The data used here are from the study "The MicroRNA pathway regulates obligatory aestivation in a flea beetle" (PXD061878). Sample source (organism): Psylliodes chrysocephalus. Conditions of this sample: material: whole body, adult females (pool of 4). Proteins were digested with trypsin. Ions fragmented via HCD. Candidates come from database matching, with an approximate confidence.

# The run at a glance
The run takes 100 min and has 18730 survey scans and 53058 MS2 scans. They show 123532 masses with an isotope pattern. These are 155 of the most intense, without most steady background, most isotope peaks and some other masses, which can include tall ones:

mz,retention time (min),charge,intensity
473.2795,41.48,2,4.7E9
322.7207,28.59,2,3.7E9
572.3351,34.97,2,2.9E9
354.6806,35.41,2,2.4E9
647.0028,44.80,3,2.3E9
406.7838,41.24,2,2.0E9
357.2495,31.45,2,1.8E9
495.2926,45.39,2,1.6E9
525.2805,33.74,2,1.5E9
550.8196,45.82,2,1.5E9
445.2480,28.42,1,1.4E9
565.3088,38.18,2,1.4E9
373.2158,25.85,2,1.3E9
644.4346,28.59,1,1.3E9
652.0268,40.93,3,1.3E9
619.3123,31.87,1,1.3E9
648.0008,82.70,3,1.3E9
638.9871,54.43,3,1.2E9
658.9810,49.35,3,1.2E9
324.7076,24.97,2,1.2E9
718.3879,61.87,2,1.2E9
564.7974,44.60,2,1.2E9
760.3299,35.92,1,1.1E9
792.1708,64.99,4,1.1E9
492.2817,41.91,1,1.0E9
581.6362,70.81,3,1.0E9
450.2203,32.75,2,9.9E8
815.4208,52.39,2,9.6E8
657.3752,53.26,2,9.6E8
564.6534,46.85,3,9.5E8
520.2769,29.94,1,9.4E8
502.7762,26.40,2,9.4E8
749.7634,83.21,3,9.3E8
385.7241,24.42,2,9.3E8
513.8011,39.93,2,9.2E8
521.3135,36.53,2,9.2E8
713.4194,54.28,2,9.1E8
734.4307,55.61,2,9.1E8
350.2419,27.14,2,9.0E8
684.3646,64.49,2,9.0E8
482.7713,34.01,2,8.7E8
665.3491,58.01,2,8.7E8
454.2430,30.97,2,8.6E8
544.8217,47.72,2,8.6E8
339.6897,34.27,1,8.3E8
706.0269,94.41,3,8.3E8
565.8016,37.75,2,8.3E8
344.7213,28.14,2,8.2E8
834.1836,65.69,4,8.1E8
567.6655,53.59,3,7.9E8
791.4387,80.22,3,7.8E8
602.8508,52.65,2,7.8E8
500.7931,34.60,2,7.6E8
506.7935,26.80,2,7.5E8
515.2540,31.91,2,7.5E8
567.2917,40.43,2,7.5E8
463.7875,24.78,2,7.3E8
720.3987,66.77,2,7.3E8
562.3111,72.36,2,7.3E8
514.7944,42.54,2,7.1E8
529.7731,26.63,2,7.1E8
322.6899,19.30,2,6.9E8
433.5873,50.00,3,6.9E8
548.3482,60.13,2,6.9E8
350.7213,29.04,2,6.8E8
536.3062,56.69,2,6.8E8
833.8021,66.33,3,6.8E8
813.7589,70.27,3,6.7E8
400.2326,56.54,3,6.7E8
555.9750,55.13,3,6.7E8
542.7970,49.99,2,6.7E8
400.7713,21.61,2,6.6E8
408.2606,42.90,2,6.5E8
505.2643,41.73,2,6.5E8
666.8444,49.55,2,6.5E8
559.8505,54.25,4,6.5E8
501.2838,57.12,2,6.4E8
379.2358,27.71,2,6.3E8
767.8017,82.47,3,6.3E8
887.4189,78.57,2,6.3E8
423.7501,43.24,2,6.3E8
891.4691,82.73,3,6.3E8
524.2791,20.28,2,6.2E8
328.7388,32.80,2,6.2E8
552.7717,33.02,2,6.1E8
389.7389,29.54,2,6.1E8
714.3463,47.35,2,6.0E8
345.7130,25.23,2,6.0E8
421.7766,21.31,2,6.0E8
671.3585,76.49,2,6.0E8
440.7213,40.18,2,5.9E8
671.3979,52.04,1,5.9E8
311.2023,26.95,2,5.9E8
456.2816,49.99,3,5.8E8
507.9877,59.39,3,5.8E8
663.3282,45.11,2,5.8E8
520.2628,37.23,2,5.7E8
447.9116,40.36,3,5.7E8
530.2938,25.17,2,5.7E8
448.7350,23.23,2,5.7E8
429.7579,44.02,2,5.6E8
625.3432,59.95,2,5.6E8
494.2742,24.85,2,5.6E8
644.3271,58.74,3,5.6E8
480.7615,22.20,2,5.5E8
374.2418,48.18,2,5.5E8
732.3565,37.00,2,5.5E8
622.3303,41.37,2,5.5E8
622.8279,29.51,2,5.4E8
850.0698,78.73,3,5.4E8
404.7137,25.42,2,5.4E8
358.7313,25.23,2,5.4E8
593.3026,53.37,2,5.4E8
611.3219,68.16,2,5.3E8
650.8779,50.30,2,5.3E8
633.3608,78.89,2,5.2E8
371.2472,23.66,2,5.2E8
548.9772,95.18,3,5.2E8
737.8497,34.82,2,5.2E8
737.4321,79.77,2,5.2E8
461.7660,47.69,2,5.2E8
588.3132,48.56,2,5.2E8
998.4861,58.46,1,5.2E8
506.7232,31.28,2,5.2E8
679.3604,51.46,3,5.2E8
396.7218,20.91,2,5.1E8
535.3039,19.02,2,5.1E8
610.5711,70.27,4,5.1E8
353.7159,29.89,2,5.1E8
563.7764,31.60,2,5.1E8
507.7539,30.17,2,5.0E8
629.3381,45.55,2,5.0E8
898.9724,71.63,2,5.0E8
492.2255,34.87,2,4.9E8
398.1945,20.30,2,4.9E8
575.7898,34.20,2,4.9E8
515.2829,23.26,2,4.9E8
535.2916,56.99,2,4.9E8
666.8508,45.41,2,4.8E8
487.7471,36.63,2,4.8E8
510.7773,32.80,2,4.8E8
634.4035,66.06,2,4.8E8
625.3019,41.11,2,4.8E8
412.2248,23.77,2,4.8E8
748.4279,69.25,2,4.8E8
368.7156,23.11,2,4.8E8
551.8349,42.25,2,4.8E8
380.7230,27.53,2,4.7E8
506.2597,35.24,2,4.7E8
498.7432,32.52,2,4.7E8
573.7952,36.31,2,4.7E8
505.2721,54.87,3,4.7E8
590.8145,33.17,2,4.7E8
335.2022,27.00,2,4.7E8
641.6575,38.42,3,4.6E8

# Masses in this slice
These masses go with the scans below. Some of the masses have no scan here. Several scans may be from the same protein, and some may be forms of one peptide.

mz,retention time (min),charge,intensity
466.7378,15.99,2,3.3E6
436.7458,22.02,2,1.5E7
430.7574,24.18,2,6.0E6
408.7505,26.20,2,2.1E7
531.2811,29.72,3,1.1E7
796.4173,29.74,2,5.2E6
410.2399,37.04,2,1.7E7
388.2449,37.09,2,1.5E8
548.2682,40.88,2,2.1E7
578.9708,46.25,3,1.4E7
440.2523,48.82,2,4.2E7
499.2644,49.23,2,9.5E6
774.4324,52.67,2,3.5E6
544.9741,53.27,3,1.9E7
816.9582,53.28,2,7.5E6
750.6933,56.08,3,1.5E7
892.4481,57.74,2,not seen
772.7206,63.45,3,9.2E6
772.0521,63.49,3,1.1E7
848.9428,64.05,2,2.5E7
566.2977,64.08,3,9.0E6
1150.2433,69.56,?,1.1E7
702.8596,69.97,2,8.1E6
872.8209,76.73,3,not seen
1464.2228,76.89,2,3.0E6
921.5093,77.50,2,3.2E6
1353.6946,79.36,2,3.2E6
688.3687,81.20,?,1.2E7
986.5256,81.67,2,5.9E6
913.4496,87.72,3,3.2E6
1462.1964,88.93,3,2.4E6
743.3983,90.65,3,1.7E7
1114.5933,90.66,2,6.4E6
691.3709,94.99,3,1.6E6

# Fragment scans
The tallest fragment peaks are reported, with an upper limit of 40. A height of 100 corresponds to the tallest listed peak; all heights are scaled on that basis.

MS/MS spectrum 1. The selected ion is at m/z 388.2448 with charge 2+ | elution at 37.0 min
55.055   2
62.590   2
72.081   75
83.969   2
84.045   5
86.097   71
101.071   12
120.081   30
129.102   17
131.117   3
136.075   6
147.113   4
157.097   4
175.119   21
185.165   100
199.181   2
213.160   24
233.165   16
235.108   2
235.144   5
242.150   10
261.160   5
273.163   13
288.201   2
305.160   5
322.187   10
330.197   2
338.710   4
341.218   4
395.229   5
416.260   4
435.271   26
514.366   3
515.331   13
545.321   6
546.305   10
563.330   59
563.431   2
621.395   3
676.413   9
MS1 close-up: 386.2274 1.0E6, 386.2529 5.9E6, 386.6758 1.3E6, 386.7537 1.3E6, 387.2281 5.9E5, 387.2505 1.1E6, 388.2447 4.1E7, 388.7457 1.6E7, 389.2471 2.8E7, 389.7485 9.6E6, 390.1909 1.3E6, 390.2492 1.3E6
Explained peaks:
y1 +R	175.119
y2 +F	322.187
y5 +ALG	563.330
y6 +L	676.413
y6²⁺	338.710
b2 +VL	213.160
y2-NH3	305.160
y5-NH3	546.305
y6-NH3²⁺	330.197
a2	185.165
int(ALG)	242.150
immonium V	72.081
immonium L/I	86.097
immonium F	120.081
Possible identities:
* VLALGFR (30%)
* VLAGLFR (10%)
Two adjacent residues could be the other way round.

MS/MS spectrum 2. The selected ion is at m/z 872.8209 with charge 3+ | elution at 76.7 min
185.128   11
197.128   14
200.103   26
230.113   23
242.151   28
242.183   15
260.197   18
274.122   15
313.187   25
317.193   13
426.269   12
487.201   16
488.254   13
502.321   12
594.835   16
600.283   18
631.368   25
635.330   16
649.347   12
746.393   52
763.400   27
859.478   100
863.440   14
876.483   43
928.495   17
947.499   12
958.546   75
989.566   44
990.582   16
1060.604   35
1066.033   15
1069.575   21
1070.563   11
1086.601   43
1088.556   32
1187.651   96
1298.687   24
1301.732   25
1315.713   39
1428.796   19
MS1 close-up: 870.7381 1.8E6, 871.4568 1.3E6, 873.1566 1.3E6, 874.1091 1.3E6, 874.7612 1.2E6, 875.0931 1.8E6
Explained peaks:
y2 +IK	260.197
y4 +EL	502.321
y5 +E	631.368
y6 +D	746.393
y7 +L	859.478
y8 +V	958.546
y9 +Q	1086.601
y10 +T	1187.651
y11 +Q	1315.713
y12 +L	1428.796
b6	763.400
b7 +L	876.483
b8 +L	989.566
b9 +A	1060.604
b10²⁺ +Q	594.835
y9-NH3	1069.575
y11-NH3	1298.687
y11-H2O²⁺	649.347
int(LA)	185.128
int(AQ)	200.103
int(QT)	230.113
int(QL)	242.151
int(LAQ)	313.187
int(QLLA)	426.269
int(LDEE)	487.201
Possible identities:
* LKETYQLLAQLQTQVLDEELIK (99%)

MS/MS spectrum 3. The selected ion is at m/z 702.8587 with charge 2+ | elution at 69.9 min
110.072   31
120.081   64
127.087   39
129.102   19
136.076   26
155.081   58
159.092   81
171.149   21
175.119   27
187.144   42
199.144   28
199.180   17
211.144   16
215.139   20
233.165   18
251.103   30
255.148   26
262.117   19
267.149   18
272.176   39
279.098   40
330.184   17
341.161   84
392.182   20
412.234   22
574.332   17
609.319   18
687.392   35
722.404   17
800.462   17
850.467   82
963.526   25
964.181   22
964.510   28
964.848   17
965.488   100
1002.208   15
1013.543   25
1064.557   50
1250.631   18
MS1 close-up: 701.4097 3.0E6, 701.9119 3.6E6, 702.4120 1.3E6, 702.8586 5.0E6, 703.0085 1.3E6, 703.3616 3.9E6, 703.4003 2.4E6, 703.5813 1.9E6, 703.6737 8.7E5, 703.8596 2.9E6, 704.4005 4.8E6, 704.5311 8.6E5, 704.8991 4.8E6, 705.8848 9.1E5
Explained peaks:
y1 +R	175.119
y5	609.319
y6 +I	722.404
y8 +GA	850.467
y9 +D	965.488
y10 +V	1064.557
y11 +W	1250.631
b2 +GP	155.081
b3 +W	341.161
a2	127.087
immonium F	120.081
immonium W	159.092
Possible identities:
* GPWVDGAIMGFVR (99%)

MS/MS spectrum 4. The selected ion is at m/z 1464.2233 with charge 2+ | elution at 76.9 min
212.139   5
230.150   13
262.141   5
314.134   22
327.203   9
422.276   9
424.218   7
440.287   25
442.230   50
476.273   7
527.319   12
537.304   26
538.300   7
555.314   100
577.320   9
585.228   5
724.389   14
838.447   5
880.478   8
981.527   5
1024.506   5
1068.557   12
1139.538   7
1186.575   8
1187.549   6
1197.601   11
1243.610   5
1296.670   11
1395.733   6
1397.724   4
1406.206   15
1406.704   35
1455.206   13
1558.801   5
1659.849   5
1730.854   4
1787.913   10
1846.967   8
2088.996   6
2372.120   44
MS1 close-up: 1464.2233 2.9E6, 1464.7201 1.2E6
Explained peaks: none
Possible identities: unknown

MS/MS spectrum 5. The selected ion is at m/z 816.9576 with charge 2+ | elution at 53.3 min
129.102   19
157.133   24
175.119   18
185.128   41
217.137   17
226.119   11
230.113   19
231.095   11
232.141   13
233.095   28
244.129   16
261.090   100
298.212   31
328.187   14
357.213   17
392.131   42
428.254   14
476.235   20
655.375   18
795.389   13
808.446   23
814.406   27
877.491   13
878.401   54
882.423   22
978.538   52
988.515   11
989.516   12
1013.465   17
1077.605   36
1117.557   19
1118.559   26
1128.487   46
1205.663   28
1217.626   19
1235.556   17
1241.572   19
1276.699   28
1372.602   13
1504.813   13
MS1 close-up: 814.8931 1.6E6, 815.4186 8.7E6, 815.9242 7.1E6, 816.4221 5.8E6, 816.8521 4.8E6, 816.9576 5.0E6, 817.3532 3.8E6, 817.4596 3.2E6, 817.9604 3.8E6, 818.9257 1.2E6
Explained peaks:
y1 +R	175.119
y2 +G	232.141
y8	877.491
y9 +T	978.538
y10 +V	1077.605
y11 +Q	1205.663
y12 +A	1276.699
y14 +DI	1504.813
b2 +KD	244.129
b3 +I	357.213
b4 +A	428.254
b6 +QV	655.375
b2-H2O	226.119
precursor-NH3²⁺	808.446
Possible identities:
* KDIAQVTNSLFALGR (75%)

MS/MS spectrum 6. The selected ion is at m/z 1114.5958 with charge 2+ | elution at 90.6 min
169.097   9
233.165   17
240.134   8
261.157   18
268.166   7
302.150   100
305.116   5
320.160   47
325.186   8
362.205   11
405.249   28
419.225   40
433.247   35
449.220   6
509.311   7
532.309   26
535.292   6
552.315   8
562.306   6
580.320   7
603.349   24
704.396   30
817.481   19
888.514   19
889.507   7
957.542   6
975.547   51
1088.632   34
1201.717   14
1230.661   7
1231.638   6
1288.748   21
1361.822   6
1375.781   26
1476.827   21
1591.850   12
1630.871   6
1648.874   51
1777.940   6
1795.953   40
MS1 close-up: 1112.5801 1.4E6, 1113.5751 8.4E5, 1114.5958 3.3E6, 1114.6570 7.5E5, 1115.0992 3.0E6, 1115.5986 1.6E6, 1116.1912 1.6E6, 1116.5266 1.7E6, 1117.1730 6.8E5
Explained peaks:
y2 +NK	261.157
y3 +T	362.205
y4 +G	419.225
y5 +L	532.309
y6 +A	603.349
y7 +T	704.396
y8 +L	817.481
y9 +A	888.514
y10 +S	975.547
y11 +L	1088.632
y12 +L	1201.717
y13 +S	1288.748
y14 +S	1375.781
y15 +T	1476.827
y16 +D	1591.850
y17 +G	1648.874
y18 +F	1795.953
b3 +ATF	320.160
b4 +I	433.247
b5 +F	580.320
y10-H2O	957.542
y17-H2O	1630.871
y18-H2O	1777.940
b3-H2O	302.150
b5-H2O	562.306
a4	405.249
a5	552.315
Possible identities:
* ATFIFGDTSSLLSALTALGTNK (99%)

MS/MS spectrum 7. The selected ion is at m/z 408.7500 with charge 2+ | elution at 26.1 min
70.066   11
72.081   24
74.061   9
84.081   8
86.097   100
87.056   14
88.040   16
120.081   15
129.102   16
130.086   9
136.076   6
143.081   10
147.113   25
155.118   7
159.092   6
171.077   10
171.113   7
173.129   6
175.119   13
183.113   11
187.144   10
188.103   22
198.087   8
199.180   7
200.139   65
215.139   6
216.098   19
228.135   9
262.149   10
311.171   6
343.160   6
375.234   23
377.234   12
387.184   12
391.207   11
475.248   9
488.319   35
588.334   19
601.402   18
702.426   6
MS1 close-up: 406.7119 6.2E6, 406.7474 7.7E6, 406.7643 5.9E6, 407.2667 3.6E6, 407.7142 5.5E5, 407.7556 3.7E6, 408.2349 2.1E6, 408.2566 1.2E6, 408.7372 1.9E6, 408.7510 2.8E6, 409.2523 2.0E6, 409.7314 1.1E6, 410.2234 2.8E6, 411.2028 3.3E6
Explained peaks:
y1 +R	175.119
y2 +S	262.149
y3 +L	375.234
y4 +L	488.319
y5 +L	601.402
b2 +NT	216.098
b2-H2O	198.087
b3-H2O	311.171
a1	87.056
a2	188.103
int(TL-CO)	187.144
int(TL)	215.139
immonium T	74.061
immonium L/I	86.097
Possible identities:
* NTLLLSR (75%)
* NTIITVR (20%)
The fragments do not clearly separate these candidates.

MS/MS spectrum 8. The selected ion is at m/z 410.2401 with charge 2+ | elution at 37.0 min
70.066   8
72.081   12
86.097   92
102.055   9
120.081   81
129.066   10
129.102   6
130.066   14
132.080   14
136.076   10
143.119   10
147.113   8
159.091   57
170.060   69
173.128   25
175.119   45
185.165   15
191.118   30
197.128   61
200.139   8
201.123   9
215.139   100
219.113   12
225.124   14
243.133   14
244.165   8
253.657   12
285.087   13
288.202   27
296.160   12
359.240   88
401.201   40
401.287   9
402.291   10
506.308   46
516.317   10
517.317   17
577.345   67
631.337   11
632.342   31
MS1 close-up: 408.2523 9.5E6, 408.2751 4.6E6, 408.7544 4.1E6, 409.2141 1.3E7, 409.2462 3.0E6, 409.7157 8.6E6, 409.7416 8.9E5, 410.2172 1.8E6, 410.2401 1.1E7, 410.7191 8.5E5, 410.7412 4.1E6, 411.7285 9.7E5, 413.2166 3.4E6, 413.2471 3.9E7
Explained peaks:
y1 +R	175.119
y2 +I	288.202
y3 +A	359.240
y4 +F	506.308
y4²⁺	253.657
y5 +A	577.345
b2 +EI	243.133
b2-H2O	225.124
b3-H2O	296.160
a1	102.055
a2	215.139
int(AF-CO)	191.118
int(AF)	219.113
immonium L/I	86.097
immonium F	120.081
Possible identities:
* EIAFAIR (98%)

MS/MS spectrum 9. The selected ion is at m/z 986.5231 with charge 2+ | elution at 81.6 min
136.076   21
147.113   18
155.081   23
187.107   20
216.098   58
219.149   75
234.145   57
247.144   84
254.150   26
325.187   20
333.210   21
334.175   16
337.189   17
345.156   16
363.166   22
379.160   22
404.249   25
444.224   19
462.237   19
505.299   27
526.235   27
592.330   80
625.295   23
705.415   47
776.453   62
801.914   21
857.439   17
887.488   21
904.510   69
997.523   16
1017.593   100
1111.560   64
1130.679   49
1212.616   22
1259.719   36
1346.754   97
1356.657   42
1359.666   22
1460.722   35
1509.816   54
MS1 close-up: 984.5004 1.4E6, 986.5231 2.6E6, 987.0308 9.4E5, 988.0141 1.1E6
Explained peaks: none
Possible identities: unknown

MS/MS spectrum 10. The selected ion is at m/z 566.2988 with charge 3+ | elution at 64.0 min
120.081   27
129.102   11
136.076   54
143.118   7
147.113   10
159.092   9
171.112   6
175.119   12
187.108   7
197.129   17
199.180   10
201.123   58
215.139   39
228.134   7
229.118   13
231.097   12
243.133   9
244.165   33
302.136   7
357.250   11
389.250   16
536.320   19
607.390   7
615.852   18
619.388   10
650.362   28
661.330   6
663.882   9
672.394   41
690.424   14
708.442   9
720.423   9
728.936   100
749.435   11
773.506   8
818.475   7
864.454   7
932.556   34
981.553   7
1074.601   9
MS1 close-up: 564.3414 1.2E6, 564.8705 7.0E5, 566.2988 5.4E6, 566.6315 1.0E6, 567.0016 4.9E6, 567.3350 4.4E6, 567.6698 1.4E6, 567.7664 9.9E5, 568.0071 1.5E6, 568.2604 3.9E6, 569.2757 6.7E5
Explained peaks:
y1 +K	147.113
y2 +P	244.165
y3 +L	357.250
y5 +YV	619.388
y6 +A	690.424
y7 +Q	818.475
y8 +Y	981.553
b2 +DI	229.118
y1-H2O	129.102
a2	201.123
int(TEA)	302.136
immonium Y	136.076
Possible identities:
* DITEASVYQAYVLPK (99%)
Likely interfering peptide: EILLRPIDVNFTIR, charge 3, m/z 567.00; its peaks: y1 175.119, b2 243.133, y3 389.250, y4 536.320, y5 650.362, y6 749.435, y7 864.454, y9 1074.601

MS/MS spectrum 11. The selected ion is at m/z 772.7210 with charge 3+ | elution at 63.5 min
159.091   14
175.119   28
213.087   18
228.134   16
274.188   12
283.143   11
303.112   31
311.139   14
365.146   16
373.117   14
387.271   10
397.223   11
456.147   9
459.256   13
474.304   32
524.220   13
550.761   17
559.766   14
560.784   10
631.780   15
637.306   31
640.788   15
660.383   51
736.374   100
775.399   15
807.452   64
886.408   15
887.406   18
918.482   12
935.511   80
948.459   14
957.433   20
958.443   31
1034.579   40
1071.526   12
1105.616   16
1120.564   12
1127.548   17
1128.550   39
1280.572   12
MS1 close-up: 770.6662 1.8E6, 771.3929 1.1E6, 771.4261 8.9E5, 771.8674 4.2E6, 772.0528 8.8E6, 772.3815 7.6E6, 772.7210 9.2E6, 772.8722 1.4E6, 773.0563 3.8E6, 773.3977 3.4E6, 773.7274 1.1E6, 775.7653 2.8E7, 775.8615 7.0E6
Explained peaks:
y1 +R	175.119
y2 +V	274.188
y3 +L	387.271
y4 +S	474.304
y5 +W	660.383
y6 +F	807.452
y7 +Q	935.511
y8 +V	1034.579
y9 +A	1105.616
b5	524.220
b6 +I	637.306
b7 +V	736.374
b9 +PD	948.459
b12 +C(+57.02)TA	1280.572
b12²⁺	640.788
y7-NH3	918.482
y7-H2O²⁺	459.256
b12-H2O²⁺	631.780
int(PD)	213.087
int(VQ)	228.134
int(PDC(+57.02))	373.117
immonium W	159.091
Possible identities:
* SGNQHIVPDC(+57.02)TAVQFWSLVR isolated at M+2 (99%)

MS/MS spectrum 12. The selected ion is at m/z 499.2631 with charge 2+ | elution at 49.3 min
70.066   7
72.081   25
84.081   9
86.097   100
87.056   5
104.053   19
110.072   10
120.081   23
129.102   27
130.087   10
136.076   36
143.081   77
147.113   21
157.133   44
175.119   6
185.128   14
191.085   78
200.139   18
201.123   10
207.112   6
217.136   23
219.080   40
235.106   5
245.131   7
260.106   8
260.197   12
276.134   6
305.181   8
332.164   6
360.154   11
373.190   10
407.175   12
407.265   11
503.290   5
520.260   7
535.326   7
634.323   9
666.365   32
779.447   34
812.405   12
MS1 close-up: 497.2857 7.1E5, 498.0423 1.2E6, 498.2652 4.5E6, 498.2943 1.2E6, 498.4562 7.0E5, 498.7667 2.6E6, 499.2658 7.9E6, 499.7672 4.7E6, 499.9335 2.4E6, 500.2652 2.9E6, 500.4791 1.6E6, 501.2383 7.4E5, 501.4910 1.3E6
Explained peaks:
y1 +K	147.113
y2 +I	260.197
y3 +F	407.265
y4 +Q	535.326
y5 +M	666.365
y6 +I	779.447
b2 +SM	219.080
b3 +I	332.164
y1-H2O	129.102
y1-NH3	130.087
a2	191.085
int(MI-CO)	217.136
int(MI)	245.131
int(MQ)	260.106
int(QF)	276.134
int(IMQ)	373.190
int(MQF)	407.175
int(IMQF)	520.260
immonium K-NH3	84.081
immonium L/I	86.097
immonium M	104.053
immonium F	120.081
Possible identities:
* SMIMQFIK (99%)

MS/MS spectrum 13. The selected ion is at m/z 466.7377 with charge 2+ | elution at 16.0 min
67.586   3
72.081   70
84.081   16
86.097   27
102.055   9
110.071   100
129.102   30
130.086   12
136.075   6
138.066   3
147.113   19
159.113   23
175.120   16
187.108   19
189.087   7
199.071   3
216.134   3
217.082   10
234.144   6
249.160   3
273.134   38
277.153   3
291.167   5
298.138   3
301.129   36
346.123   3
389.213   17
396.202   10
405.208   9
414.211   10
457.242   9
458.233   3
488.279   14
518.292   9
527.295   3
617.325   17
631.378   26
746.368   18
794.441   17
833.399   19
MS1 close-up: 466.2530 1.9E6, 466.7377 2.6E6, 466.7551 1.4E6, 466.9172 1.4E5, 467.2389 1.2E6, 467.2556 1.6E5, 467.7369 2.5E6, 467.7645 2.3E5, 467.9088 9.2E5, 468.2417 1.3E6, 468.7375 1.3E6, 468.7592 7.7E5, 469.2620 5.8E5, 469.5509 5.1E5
Explained peaks:
y1 +R	175.120
y3 +VD	389.213
y4 +V	488.279
y5 +E	617.325
y6 +E	746.368
y7 +S	833.399
b2 +VS	187.108
b3-H2O	298.138
a2	159.113
int(SEE)	346.123
immonium V	72.081
immonium E	102.055
Possible identities:
* VSEEVVDR (99%)

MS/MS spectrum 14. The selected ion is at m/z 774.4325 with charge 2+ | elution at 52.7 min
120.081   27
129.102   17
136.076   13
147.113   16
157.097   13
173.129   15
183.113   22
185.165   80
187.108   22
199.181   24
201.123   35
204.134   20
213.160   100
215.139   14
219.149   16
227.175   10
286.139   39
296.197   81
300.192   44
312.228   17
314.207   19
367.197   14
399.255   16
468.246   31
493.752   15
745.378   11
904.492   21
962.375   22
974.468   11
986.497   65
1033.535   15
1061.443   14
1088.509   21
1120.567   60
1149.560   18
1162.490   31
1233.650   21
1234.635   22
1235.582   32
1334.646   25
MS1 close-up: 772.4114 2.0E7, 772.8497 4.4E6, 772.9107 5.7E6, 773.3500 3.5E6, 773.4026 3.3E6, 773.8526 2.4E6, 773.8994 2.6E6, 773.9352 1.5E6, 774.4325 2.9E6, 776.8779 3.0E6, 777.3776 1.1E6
Explained peaks:
y1 +K	147.113
y8	904.492
y9 +E	1033.535
y10 +S	1120.567
y11 +I	1233.650
b2 +VT	201.123
b3 +I	314.207
y1-H2O	129.102
b2-H2O	183.113
b3-H2O	296.197
a2	173.129
Possible identities:
* VTIISESQANMLLK isolated at M+1 (90%)

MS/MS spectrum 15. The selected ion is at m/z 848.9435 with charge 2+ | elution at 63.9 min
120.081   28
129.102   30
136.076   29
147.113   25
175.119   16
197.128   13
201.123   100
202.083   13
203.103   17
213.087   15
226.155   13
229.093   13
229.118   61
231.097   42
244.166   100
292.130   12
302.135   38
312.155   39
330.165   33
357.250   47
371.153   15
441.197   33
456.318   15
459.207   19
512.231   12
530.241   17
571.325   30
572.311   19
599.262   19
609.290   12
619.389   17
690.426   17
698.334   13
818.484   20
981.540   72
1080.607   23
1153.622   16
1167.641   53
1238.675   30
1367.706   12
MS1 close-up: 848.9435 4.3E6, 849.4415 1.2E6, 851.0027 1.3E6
The same neutral mass as scan 10, at another charge and at about the same time. Shared peaks include scan 10's b2, y1, y2, y3, y5, y6, y7 and y8.
Explained peaks:
y1 +K	147.113
y2 +P	244.166
y3 +L	357.250
y4 +V	456.318
y5 +Y	619.389
y6 +A	690.426
y7 +Q	818.484
y8 +Y	981.540
y9 +V	1080.607
y10 +S	1167.641
y11 +A	1238.675
y12 +E	1367.706
b2 +DI	229.118
b3 +T	330.165
b4 +E	459.207
b5 +A	530.241
y1-H2O	129.102
y2-H2O	226.155
b3-H2O	312.155
b4-H2O	441.197
b5-H2O	512.231
b6-H2O	599.262
b7-H2O	698.334
a2	201.123
int(TE-CO)	203.103
int(TE-H2O)	213.087
int(TE)	231.097
int(YQ)	292.130
int(TEA)	302.135
immonium Y	136.076
Possible identities:
* DITEASVYQAYVLPK (99%)

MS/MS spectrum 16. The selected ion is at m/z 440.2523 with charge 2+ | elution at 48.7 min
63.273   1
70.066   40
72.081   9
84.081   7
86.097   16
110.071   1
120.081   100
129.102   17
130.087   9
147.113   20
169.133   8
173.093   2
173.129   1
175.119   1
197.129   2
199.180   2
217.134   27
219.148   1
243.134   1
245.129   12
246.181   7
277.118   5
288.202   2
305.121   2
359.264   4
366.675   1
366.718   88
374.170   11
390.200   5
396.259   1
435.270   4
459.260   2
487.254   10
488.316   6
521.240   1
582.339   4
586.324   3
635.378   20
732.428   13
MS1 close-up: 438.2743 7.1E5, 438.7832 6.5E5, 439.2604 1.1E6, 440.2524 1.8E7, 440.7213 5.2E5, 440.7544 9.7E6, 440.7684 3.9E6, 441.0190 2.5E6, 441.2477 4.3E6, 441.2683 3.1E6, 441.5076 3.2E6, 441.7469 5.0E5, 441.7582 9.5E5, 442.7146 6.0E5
Explained peaks:
y1 +K	147.113
y2 +V	246.181
y3 +I	359.264
y5 +FE	635.378
y6 +P	732.428
y6²⁺	366.718
b2 +FP	245.129
b4 +FE	521.240
y1-H2O	129.102
y1-NH3	130.087
a2	217.134
int(EI)	243.134
int(FE)	277.118
int(PFE)	374.170
int(FEI)	390.200
int(PFEI)	487.254
int(PFEIV)	586.324
immonium P	70.066
immonium V	72.081
immonium K-NH3	84.081
immonium L/I	86.097
immonium F	120.081
Possible identities:
* FPFEIVK (99%)

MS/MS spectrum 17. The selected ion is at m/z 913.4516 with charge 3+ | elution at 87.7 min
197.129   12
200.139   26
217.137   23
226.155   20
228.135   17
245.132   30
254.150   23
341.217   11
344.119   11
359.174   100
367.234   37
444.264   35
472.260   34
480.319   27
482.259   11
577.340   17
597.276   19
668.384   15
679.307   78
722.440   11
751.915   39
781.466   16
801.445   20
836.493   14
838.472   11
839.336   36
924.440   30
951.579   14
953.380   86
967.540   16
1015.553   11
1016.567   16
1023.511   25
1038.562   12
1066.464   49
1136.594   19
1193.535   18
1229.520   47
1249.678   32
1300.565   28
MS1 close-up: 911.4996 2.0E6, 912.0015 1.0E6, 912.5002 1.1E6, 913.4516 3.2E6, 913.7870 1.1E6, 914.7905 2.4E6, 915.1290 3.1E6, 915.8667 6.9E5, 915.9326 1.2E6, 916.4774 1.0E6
Explained peaks:
y6	679.307
y7 +C(+57.02)	839.336
y8 +N	953.380
y9 +I	1066.464
y10 +Y	1229.520
y11 +A	1300.565
b2 +IM	245.132
b3 +N	359.174
b4 +I	472.260
b6 +PV	668.384
b7 +I	781.466
b9 +GL	951.579
a2	217.137
a4	444.264
int(PV)	197.129
int(NI-CO)	200.139
int(NI)	228.135
int(PVIG)	367.234
int(PVIGL)	480.319
Possible identities:
* IMNIPVIGLIENMAYINC(+57.02)PSC(+57.02)STK (99%)

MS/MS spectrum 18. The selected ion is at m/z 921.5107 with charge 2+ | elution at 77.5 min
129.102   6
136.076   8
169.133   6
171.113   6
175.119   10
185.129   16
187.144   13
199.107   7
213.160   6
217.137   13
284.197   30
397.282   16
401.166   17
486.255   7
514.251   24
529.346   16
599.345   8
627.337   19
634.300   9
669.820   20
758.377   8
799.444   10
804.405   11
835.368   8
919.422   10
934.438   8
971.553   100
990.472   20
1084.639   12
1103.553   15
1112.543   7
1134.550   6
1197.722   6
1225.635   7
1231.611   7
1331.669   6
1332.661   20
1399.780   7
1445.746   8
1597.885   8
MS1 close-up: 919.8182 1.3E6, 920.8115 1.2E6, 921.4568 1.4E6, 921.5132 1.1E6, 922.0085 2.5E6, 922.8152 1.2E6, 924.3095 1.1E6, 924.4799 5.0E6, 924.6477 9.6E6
Explained peaks:
y1 +R	175.119
y9	971.553
y10 +I	1084.639
y11 +L	1197.722
y13 +SD	1399.780
y15 +PT	1597.885
y15²⁺	799.444
b7	758.377
a2	217.137
int(PTSD)	401.166
int(PTSDL)	514.251
int(PTSDLI)	627.337
Possible identities:
* MIPTSDLIPGDIISITR (90%)

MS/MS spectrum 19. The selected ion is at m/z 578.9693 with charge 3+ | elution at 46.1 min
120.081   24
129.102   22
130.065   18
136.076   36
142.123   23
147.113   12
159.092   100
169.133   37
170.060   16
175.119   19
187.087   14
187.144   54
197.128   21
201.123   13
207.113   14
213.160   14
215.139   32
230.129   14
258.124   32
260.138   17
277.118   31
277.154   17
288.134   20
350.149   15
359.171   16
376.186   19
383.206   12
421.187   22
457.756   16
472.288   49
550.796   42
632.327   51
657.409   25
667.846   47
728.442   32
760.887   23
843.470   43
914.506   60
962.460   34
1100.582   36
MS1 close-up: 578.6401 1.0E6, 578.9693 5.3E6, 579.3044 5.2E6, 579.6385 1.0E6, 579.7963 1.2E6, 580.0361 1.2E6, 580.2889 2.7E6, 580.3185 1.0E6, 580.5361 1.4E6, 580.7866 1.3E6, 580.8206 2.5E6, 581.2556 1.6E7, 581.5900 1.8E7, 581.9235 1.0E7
Explained peaks:
y1 +R	175.119
y4 +PTV	472.288
y6 +GK	657.409
y7 +A	728.442
y8 +D	843.470
y9 +A	914.506
y9²⁺	457.756
y10 +W	1100.582
y10²⁺	550.796
y11²⁺ +Y	632.327
y12²⁺ +A	667.846
y13²⁺ +W	760.887
b2 +IT	215.139
b2-H2O	197.128
b3-H2O	383.206
a2	187.144
int(TV)	201.123
int(WA-CO)	230.129
int(WA)	258.124
int(TW-CO)	260.138
int(TW)	288.134
int(YW)	350.149
int(TWA)	359.171
int(WAY)	421.187
immonium Y	136.076
immonium W	159.092
Possible identities:
* ITWAYWADAGKPTVR (99%)

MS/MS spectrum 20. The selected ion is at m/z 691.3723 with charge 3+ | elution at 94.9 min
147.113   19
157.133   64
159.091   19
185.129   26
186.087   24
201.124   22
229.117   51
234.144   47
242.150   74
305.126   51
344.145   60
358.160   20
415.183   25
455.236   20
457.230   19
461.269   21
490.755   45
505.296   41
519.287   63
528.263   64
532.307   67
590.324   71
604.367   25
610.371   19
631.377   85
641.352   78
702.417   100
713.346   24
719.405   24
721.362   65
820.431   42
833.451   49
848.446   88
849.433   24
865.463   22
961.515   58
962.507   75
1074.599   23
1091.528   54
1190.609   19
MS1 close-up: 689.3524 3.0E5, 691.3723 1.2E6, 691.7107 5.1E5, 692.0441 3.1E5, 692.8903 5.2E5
Explained peaks:
y1 +K	147.113
y2 +S	234.144
y4 +NL	461.269
y5 +A	532.307
y6 +V	631.377
y7 +A	702.417
y8 +M	833.451
y9 +E	962.507
y10 +E	1091.528
y11 +V	1190.609
b2 +AL	185.129
b4 +DD	415.183
b5 +L	528.263
b6 +I	641.352
b8-NH3	865.463
a2	157.133
int(AN)	186.087
int(LS)	201.124
int(LD)	229.117
int(LQ)	242.150
int(LDD)	344.145
int(VEE)	358.160
int(LDDL)	457.230
Possible identities:
* ALDDLILQVEEMAVANLSK (99%)

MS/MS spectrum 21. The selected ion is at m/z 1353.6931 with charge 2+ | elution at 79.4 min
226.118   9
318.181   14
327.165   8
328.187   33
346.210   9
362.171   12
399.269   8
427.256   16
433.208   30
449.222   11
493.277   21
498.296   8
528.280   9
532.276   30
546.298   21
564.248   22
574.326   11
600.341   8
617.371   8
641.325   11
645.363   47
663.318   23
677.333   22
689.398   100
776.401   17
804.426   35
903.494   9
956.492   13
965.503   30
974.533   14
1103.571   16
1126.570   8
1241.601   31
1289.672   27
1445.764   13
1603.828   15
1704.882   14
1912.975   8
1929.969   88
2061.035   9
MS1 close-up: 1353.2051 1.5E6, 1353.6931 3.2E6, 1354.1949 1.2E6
Explained peaks: none
Possible identities: no reliable match

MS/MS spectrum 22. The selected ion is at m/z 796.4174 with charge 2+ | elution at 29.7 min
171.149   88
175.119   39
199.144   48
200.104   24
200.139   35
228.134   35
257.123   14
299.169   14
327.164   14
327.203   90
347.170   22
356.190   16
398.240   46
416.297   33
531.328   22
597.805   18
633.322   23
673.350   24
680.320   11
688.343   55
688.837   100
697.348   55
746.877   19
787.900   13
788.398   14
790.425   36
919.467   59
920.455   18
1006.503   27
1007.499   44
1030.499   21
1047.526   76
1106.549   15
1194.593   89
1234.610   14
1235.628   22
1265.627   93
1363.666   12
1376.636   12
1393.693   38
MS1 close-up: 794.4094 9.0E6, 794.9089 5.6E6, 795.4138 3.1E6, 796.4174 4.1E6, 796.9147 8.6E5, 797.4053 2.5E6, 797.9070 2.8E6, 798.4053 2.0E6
Explained peaks:
y1 +R	175.119
y3 +LK	416.297
y4 +D	531.328
y6 +C(+57.02)V	790.425
y7 +E	919.467
y8 +Q	1047.526
y9 +F	1194.593
y9²⁺	597.805
y10 +A	1265.627
y10²⁺	633.322
y11 +Q	1393.693
y11²⁺	697.348
y12²⁺ +V	746.877
b2 +VV	199.144
b3 +Q	327.203
b4 +A	398.240
y8-NH3	1030.499
y11-H2O²⁺	688.343
y11-NH3²⁺	688.837
a2	171.149
precursor-NH3²⁺	787.900
int(QA)	200.104
int(VQ-CO)	200.139
int(VQ)	228.134
int(VQA)	299.169
int(QAF)	347.170
precursor-NH3²⁺ isotope	788.398
Possible identities:
* VVQAFQEC(+57.02)VDLKR (99%)

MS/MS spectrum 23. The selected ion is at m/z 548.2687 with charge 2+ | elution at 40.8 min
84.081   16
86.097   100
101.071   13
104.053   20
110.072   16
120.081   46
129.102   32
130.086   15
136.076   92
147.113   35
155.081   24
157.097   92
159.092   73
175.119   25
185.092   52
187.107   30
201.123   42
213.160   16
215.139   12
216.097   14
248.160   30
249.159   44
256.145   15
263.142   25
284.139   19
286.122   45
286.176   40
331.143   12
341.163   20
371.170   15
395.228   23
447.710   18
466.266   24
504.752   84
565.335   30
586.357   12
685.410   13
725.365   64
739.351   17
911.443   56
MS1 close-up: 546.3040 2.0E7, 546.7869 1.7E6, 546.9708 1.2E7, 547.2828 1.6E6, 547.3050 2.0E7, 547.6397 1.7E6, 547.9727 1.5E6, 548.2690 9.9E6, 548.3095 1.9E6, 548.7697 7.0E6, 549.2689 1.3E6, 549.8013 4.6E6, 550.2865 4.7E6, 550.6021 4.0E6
Explained peaks:
y1 +K	147.113
y2 +T	248.160
y3 +F	395.228
y4 +A	466.266
y5 +V	565.335
y6 +C(+57.02)	725.365
y7 +W	911.443
y8²⁺ +P	504.752
b2 +SP	185.092
b3 +W	371.170
y1-H2O	129.102
y1-NH3	130.086
y7-NH3²⁺	447.710
a2	157.097
int(PW-CO)	256.145
int(PW)	284.139
int(C(+57.02)VA)	331.143
immonium K-NH3	84.081
immonium F	120.081
immonium W	159.092
Possible identities:
* SPWC(+57.02)VAFTK (99%)

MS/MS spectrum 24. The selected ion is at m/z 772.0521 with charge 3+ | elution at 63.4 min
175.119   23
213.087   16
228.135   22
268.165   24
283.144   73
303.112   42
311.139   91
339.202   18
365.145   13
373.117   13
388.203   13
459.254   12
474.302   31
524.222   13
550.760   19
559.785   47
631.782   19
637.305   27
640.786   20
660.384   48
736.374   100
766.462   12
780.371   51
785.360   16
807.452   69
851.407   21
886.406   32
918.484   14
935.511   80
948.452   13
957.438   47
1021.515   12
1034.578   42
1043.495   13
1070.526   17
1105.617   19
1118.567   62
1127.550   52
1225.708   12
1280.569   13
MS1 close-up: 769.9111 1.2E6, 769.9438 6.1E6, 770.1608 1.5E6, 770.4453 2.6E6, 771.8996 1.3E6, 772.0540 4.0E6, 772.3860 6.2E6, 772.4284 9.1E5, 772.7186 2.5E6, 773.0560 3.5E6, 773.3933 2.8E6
Explained peaks:
y1 +R	175.119
y4 +SLV	474.302
y5 +W	660.384
y6 +F	807.452
y7 +Q	935.511
y8 +V	1034.578
y9 +A	1105.617
b5	524.222
b6 +I	637.305
b7 +V	736.374
b9 +PD	948.452
b12 +C(+57.02)TA	1280.569
b12²⁺	640.786
b19²⁺	1070.526
y7-NH3	918.484
y7-H2O²⁺	459.254
b12-H2O²⁺	631.782
int(PD)	213.087
int(VQ)	228.135
int(PDC(+57.02))	373.117
Possible identities:
* SGNQHIVPDC(+57.02)TAVQFWSLVR (99%)

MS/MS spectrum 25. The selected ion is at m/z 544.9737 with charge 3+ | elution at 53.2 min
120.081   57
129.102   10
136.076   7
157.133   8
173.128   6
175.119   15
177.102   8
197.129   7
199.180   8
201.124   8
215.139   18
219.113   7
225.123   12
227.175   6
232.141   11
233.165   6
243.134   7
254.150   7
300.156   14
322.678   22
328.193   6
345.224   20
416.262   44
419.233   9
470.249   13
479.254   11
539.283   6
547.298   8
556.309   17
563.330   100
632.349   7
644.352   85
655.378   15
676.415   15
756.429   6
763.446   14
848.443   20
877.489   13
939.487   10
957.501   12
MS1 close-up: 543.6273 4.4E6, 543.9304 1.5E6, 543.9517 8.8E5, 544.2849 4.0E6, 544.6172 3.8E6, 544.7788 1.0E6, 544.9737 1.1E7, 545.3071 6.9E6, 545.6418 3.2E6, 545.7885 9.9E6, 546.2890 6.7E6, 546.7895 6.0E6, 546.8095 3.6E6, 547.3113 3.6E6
Explained peaks:
y1 +R	175.119
y2 +G	232.141
y3 +L	345.224
y4 +A	416.262
y5 +F	563.330
y6 +L	676.415
y7 +S	763.446
y8 +N	877.489
b5	556.309
b6 +V	655.378
b6²⁺	328.193
b7 +T	756.429
b9 +NS	957.501
b9²⁺	479.254
b5-NH3	539.283
b9-H2O	939.487
b9-H2O²⁺	470.249
int(VT-CO)	173.128
int(VT)	201.124
int(FA)	219.113
int(DIA)	300.156
immonium F	120.081
Possible identities:
* KDIAQVTNSLFALGR (75%)

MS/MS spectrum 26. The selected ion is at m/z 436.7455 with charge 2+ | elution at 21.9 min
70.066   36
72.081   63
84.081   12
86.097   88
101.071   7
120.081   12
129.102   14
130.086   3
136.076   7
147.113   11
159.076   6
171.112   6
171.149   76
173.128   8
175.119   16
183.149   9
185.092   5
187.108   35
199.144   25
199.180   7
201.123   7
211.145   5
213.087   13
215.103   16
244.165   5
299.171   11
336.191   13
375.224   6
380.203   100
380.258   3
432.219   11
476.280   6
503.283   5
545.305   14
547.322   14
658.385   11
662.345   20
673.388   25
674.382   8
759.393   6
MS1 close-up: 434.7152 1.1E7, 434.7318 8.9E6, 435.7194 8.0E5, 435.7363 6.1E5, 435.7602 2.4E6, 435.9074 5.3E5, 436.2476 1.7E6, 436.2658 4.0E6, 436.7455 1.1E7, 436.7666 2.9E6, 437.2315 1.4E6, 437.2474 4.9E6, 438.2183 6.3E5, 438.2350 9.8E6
Explained peaks:
y1 +R	175.119
y4 +STI	476.280
y5 +A	547.322
y6 +D	662.345
y7 +P	759.393
y7²⁺	380.203
b2 +LP	211.145
a2	183.149
int(AS)	159.076
int(PD-CO)	185.092
int(PD)	213.087
immonium P	70.066
immonium L/I	86.097
Possible identities:
* LPDASTIR (98%)

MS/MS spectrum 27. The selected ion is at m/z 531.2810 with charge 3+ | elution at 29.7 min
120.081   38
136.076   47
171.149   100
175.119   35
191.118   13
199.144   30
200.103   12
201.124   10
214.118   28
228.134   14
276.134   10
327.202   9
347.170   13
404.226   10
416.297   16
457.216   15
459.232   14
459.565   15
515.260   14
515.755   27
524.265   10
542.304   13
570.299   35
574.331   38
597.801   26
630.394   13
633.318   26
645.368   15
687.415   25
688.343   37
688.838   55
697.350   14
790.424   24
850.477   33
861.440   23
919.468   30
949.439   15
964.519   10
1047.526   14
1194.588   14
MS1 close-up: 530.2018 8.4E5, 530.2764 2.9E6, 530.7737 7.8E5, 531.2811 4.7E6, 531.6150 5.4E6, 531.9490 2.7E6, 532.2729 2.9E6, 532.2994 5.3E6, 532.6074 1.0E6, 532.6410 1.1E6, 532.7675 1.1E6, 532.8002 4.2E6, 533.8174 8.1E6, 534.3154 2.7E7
The same neutral mass as scan 22, at another charge and at about the same time. Shared peaks include that scan's y3, y6, y7, y8, y9, y9²⁺, y10²⁺ and y11²⁺.
Explained peaks:
y1 +R	175.119
y3 +LK	416.297
y5 +VD	630.394
y6 +C(+57.02)	790.424
y7 +E	919.468
y8 +Q	1047.526
y8²⁺	524.265
y9 +F	1194.588
y9²⁺	597.801
y10²⁺ +A	633.318
y11²⁺ +Q	697.350
b2 +VV	199.144
b3 +Q	327.202
y8-H2O²⁺	515.260
y8-NH3²⁺	515.755
y11-H2O²⁺	688.343
y11-NH3²⁺	688.838
a2	171.149
int(QA)	200.103
int(VQ)	228.134
int(FQ)	276.134
int(QAF)	347.170
immonium F	120.081
Possible identities:
* VVQAFQEC(+57.02)VDLKR (99%)

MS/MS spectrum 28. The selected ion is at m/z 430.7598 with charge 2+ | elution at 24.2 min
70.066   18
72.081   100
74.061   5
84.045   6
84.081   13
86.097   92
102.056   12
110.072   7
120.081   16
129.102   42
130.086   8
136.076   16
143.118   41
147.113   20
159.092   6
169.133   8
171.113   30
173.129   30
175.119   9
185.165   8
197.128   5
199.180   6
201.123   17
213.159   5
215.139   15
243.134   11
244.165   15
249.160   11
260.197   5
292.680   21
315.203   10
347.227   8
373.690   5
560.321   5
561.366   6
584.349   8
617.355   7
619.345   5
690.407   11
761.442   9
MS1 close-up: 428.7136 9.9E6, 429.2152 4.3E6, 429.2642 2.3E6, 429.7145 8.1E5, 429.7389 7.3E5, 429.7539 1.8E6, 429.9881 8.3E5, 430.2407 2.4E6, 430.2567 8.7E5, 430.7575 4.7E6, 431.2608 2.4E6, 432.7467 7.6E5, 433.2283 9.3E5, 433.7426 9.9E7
Explained peaks:
y1 +K	147.113
y2 +L	260.197
y3 +S	347.227
y5 +TL	561.366
y6 +E	690.407
y7 +A	761.442
b2 +VA	171.113
y1-H2O	129.102
y1-NH3	130.086
a2	143.118
int(LS-CO)	173.129
int(TL-H2O)	197.128
int(LS)	201.123
int(TL)	215.139
immonium V	72.081
immonium T	74.061
immonium E-H2O	84.045
immonium K-NH3	84.081
immonium L/I	86.097
immonium E	102.056
Possible identities:
* VAETLSLK (99%)

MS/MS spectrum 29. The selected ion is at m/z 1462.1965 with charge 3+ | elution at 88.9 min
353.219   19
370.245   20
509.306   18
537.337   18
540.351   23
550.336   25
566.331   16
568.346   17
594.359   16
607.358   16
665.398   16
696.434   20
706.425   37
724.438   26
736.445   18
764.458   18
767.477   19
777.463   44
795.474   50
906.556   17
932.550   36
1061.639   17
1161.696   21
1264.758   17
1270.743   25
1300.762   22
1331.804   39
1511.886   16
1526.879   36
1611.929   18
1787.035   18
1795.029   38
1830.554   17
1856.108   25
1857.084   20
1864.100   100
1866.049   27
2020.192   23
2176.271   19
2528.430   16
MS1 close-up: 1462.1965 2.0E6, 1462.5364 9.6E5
Explained peaks: none
Possible identities: none found

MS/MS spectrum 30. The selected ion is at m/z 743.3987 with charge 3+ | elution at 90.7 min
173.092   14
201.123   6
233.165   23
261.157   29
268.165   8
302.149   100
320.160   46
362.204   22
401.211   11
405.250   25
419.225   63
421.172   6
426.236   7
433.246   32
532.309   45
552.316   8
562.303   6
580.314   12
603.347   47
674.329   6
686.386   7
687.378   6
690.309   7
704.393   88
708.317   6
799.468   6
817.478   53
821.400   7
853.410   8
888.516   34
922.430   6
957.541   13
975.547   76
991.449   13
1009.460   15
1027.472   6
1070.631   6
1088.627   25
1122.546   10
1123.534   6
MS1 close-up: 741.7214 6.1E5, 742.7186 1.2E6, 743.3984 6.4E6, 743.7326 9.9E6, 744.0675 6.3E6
The same neutral mass as scan 6, at another charge and at about the same time. Shared peaks include scan 6's y4, y5, y6, y7, y8, y9, y10 and y11.
Explained peaks:
y2 +NK	261.157
y3 +T	362.204
y4 +G	419.225
y5 +L	532.309
y6 +A	603.347
y7 +T	704.393
y8 +L	817.478
y9 +A	888.516
y10 +S	975.547
y11 +L	1088.627
b2 +AT	173.092
b3 +F	320.160
b4 +I	433.246
b5 +F	580.314
b8 +GDT	853.410
b10 +SS	1027.472
y4-H2O	401.211
y7-H2O	686.386
y8-H2O	799.468
y10-H2O	957.541
y11-H2O	1070.631
b3-H2O	302.149
b5-H2O	562.303
b9-H2O	922.430
b10-H2O	1009.460
b11-H2O	1122.546
a4	405.250
a5	552.316
int(SL)	201.123
int(FGDT)	421.172
Possible identities:
* ATFIFGDTSSLLSALTALGTNK (99%)

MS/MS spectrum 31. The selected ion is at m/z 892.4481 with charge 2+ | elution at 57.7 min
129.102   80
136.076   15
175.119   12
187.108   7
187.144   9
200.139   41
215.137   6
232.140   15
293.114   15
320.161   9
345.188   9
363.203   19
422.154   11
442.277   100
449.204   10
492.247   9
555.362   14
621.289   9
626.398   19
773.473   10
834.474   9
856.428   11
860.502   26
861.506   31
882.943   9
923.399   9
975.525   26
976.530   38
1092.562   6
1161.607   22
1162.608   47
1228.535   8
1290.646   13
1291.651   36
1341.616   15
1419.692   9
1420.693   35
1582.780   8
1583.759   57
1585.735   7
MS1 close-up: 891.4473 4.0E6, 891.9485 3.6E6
Explained peaks: none
Possible identities: no reliable match

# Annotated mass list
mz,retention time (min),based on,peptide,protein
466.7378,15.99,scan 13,VSEEVVDR,Uncharacterized protein (A0A9P0G9V1)
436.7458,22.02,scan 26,LPDASTIR,Multiple inositol polyphosphate phosphatase 1 (A0A9P0CY99)
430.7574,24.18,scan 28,VAETLSLK,Signal transducer and activator of transcription (A0A9P0CTA4)
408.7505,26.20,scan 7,NTLLLSR (uncertain),"Uncharacterized protein (A0A9P0G9V1), if the peptide is right"
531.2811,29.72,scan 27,VVQAFQEC(+57.02)VDLKR,Uncharacterized protein (A0A9P0G9V1)
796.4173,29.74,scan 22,VVQAFQEC(+57.02)VDLKR,Uncharacterized protein (A0A9P0G9V1)
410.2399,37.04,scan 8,EIAFAIR,Dynamin (A0A9P0D2L6)
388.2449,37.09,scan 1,VLALGFR (only a guess),"Cation-transporting ATPase 13A1 (A0A9P0CSA9), if the peptide is right"
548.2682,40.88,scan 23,SPWC(+57.02)VAFTK,Multiple inositol polyphosphate phosphatase 1 (A0A9P0CY99)
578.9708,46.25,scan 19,ITWAYWADAGKPTVR,lysozyme (A0A9P0CRT5)
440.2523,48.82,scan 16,FPFEIVK,Dynamin (A0A9P0D2L6)
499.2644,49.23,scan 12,SMIMQFIK,Dynamin (A0A9P0D2L6)
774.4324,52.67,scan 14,VTIISESQANMLLK isolated at M+1,Signal transducer and activator of transcription (A0A9P0CTA4)
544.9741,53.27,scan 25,KDIAQVTNSLFALGR (uncertain),-
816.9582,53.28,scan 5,KDIAQVTNSLFALGR (uncertain),-
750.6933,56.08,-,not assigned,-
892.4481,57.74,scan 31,not assigned,-
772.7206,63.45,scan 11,SGNQHIVPDC(+57.02)TAVQFWSLVR isolated at M+2,Multiple inositol polyphosphate phosphatase 1 (A0A9P0CY99)
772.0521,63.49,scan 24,SGNQHIVPDC(+57.02)TAVQFWSLVR,Multiple inositol polyphosphate phosphatase 1 (A0A9P0CY99)
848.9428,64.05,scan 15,DITEASVYQAYVLPK,40S ribosomal protein S26 (A0A9P0G6F4)
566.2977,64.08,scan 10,DITEASVYQAYVLPK,40S ribosomal protein S26 (A0A9P0G6F4)
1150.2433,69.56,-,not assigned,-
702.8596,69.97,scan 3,GPWVDGAIMGFVR,Signal transducer and activator of transcription (A0A9P0CTA4)
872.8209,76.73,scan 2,LKETYQLLAQLQTQVLDEELIK,Signal transducer and activator of transcription (A0A9P0CTA4)
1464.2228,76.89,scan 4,not assigned,-
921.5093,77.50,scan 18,MIPTSDLIPGDIISITR,Cation-transporting ATPase 13A1 (A0A9P0CSA9)
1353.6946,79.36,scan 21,not assigned,-
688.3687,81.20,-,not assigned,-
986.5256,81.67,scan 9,not assigned,-
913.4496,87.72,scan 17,IMNIPVIGLIENMAYINC(+57.02)PSC(+57.02)STK,Iron-sulfur protein NUBPL (A0A9P0CC58)
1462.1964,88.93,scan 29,not assigned,-
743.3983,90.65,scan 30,ATFIFGDTSSLLSALTALGTNK,Multiple inositol polyphosphate phosphatase 1 (A0A9P0CY99)
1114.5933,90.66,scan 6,ATFIFGDTSSLLSALTALGTNK,Multiple inositol polyphosphate phosphatase 1 (A0A9P0CY99)
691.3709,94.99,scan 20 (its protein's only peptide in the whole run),ALDDLILQVEEMAVANLSK,VPS37 C-terminal domain-containing protein (A0A9P0GMU1) (rests on one peptide)

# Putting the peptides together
- Scans 2, 3, 14 and 28: 4 peptides of Signal transducer and activator of transcription (PSYICH_LOCUS9537, A0A9P0CTA4). These scans cover residues 233-254, 373-386, 511-518 and 586-598 of its 776 residues.
- Scans 6, 11, 23, 24, 26 and 30: 4 peptides of Multiple inositol polyphosphate phosphatase 1 (PSYICH_LOCUS9251, A0A9P0CY99). These scans cover residues 231-250, 255-262, 469-477 and 530-551 of its 664 residues.
- Scans 8, 12 and 16: 3 peptides of Dynamin (PSYICH_LOCUS11145, A0A9P0D2L6). These scans cover residues 159-166, 372-378 and 389-395 of its 899 residues.
- Scans 13, 22 and 27: 2 peptides of Uncharacterized protein (PSYICH_LOCUS3220, A0A9P0G9V1). These scans cover residues 24-31 and 150-162 of its 170 residues. Scan 7 may belong here too.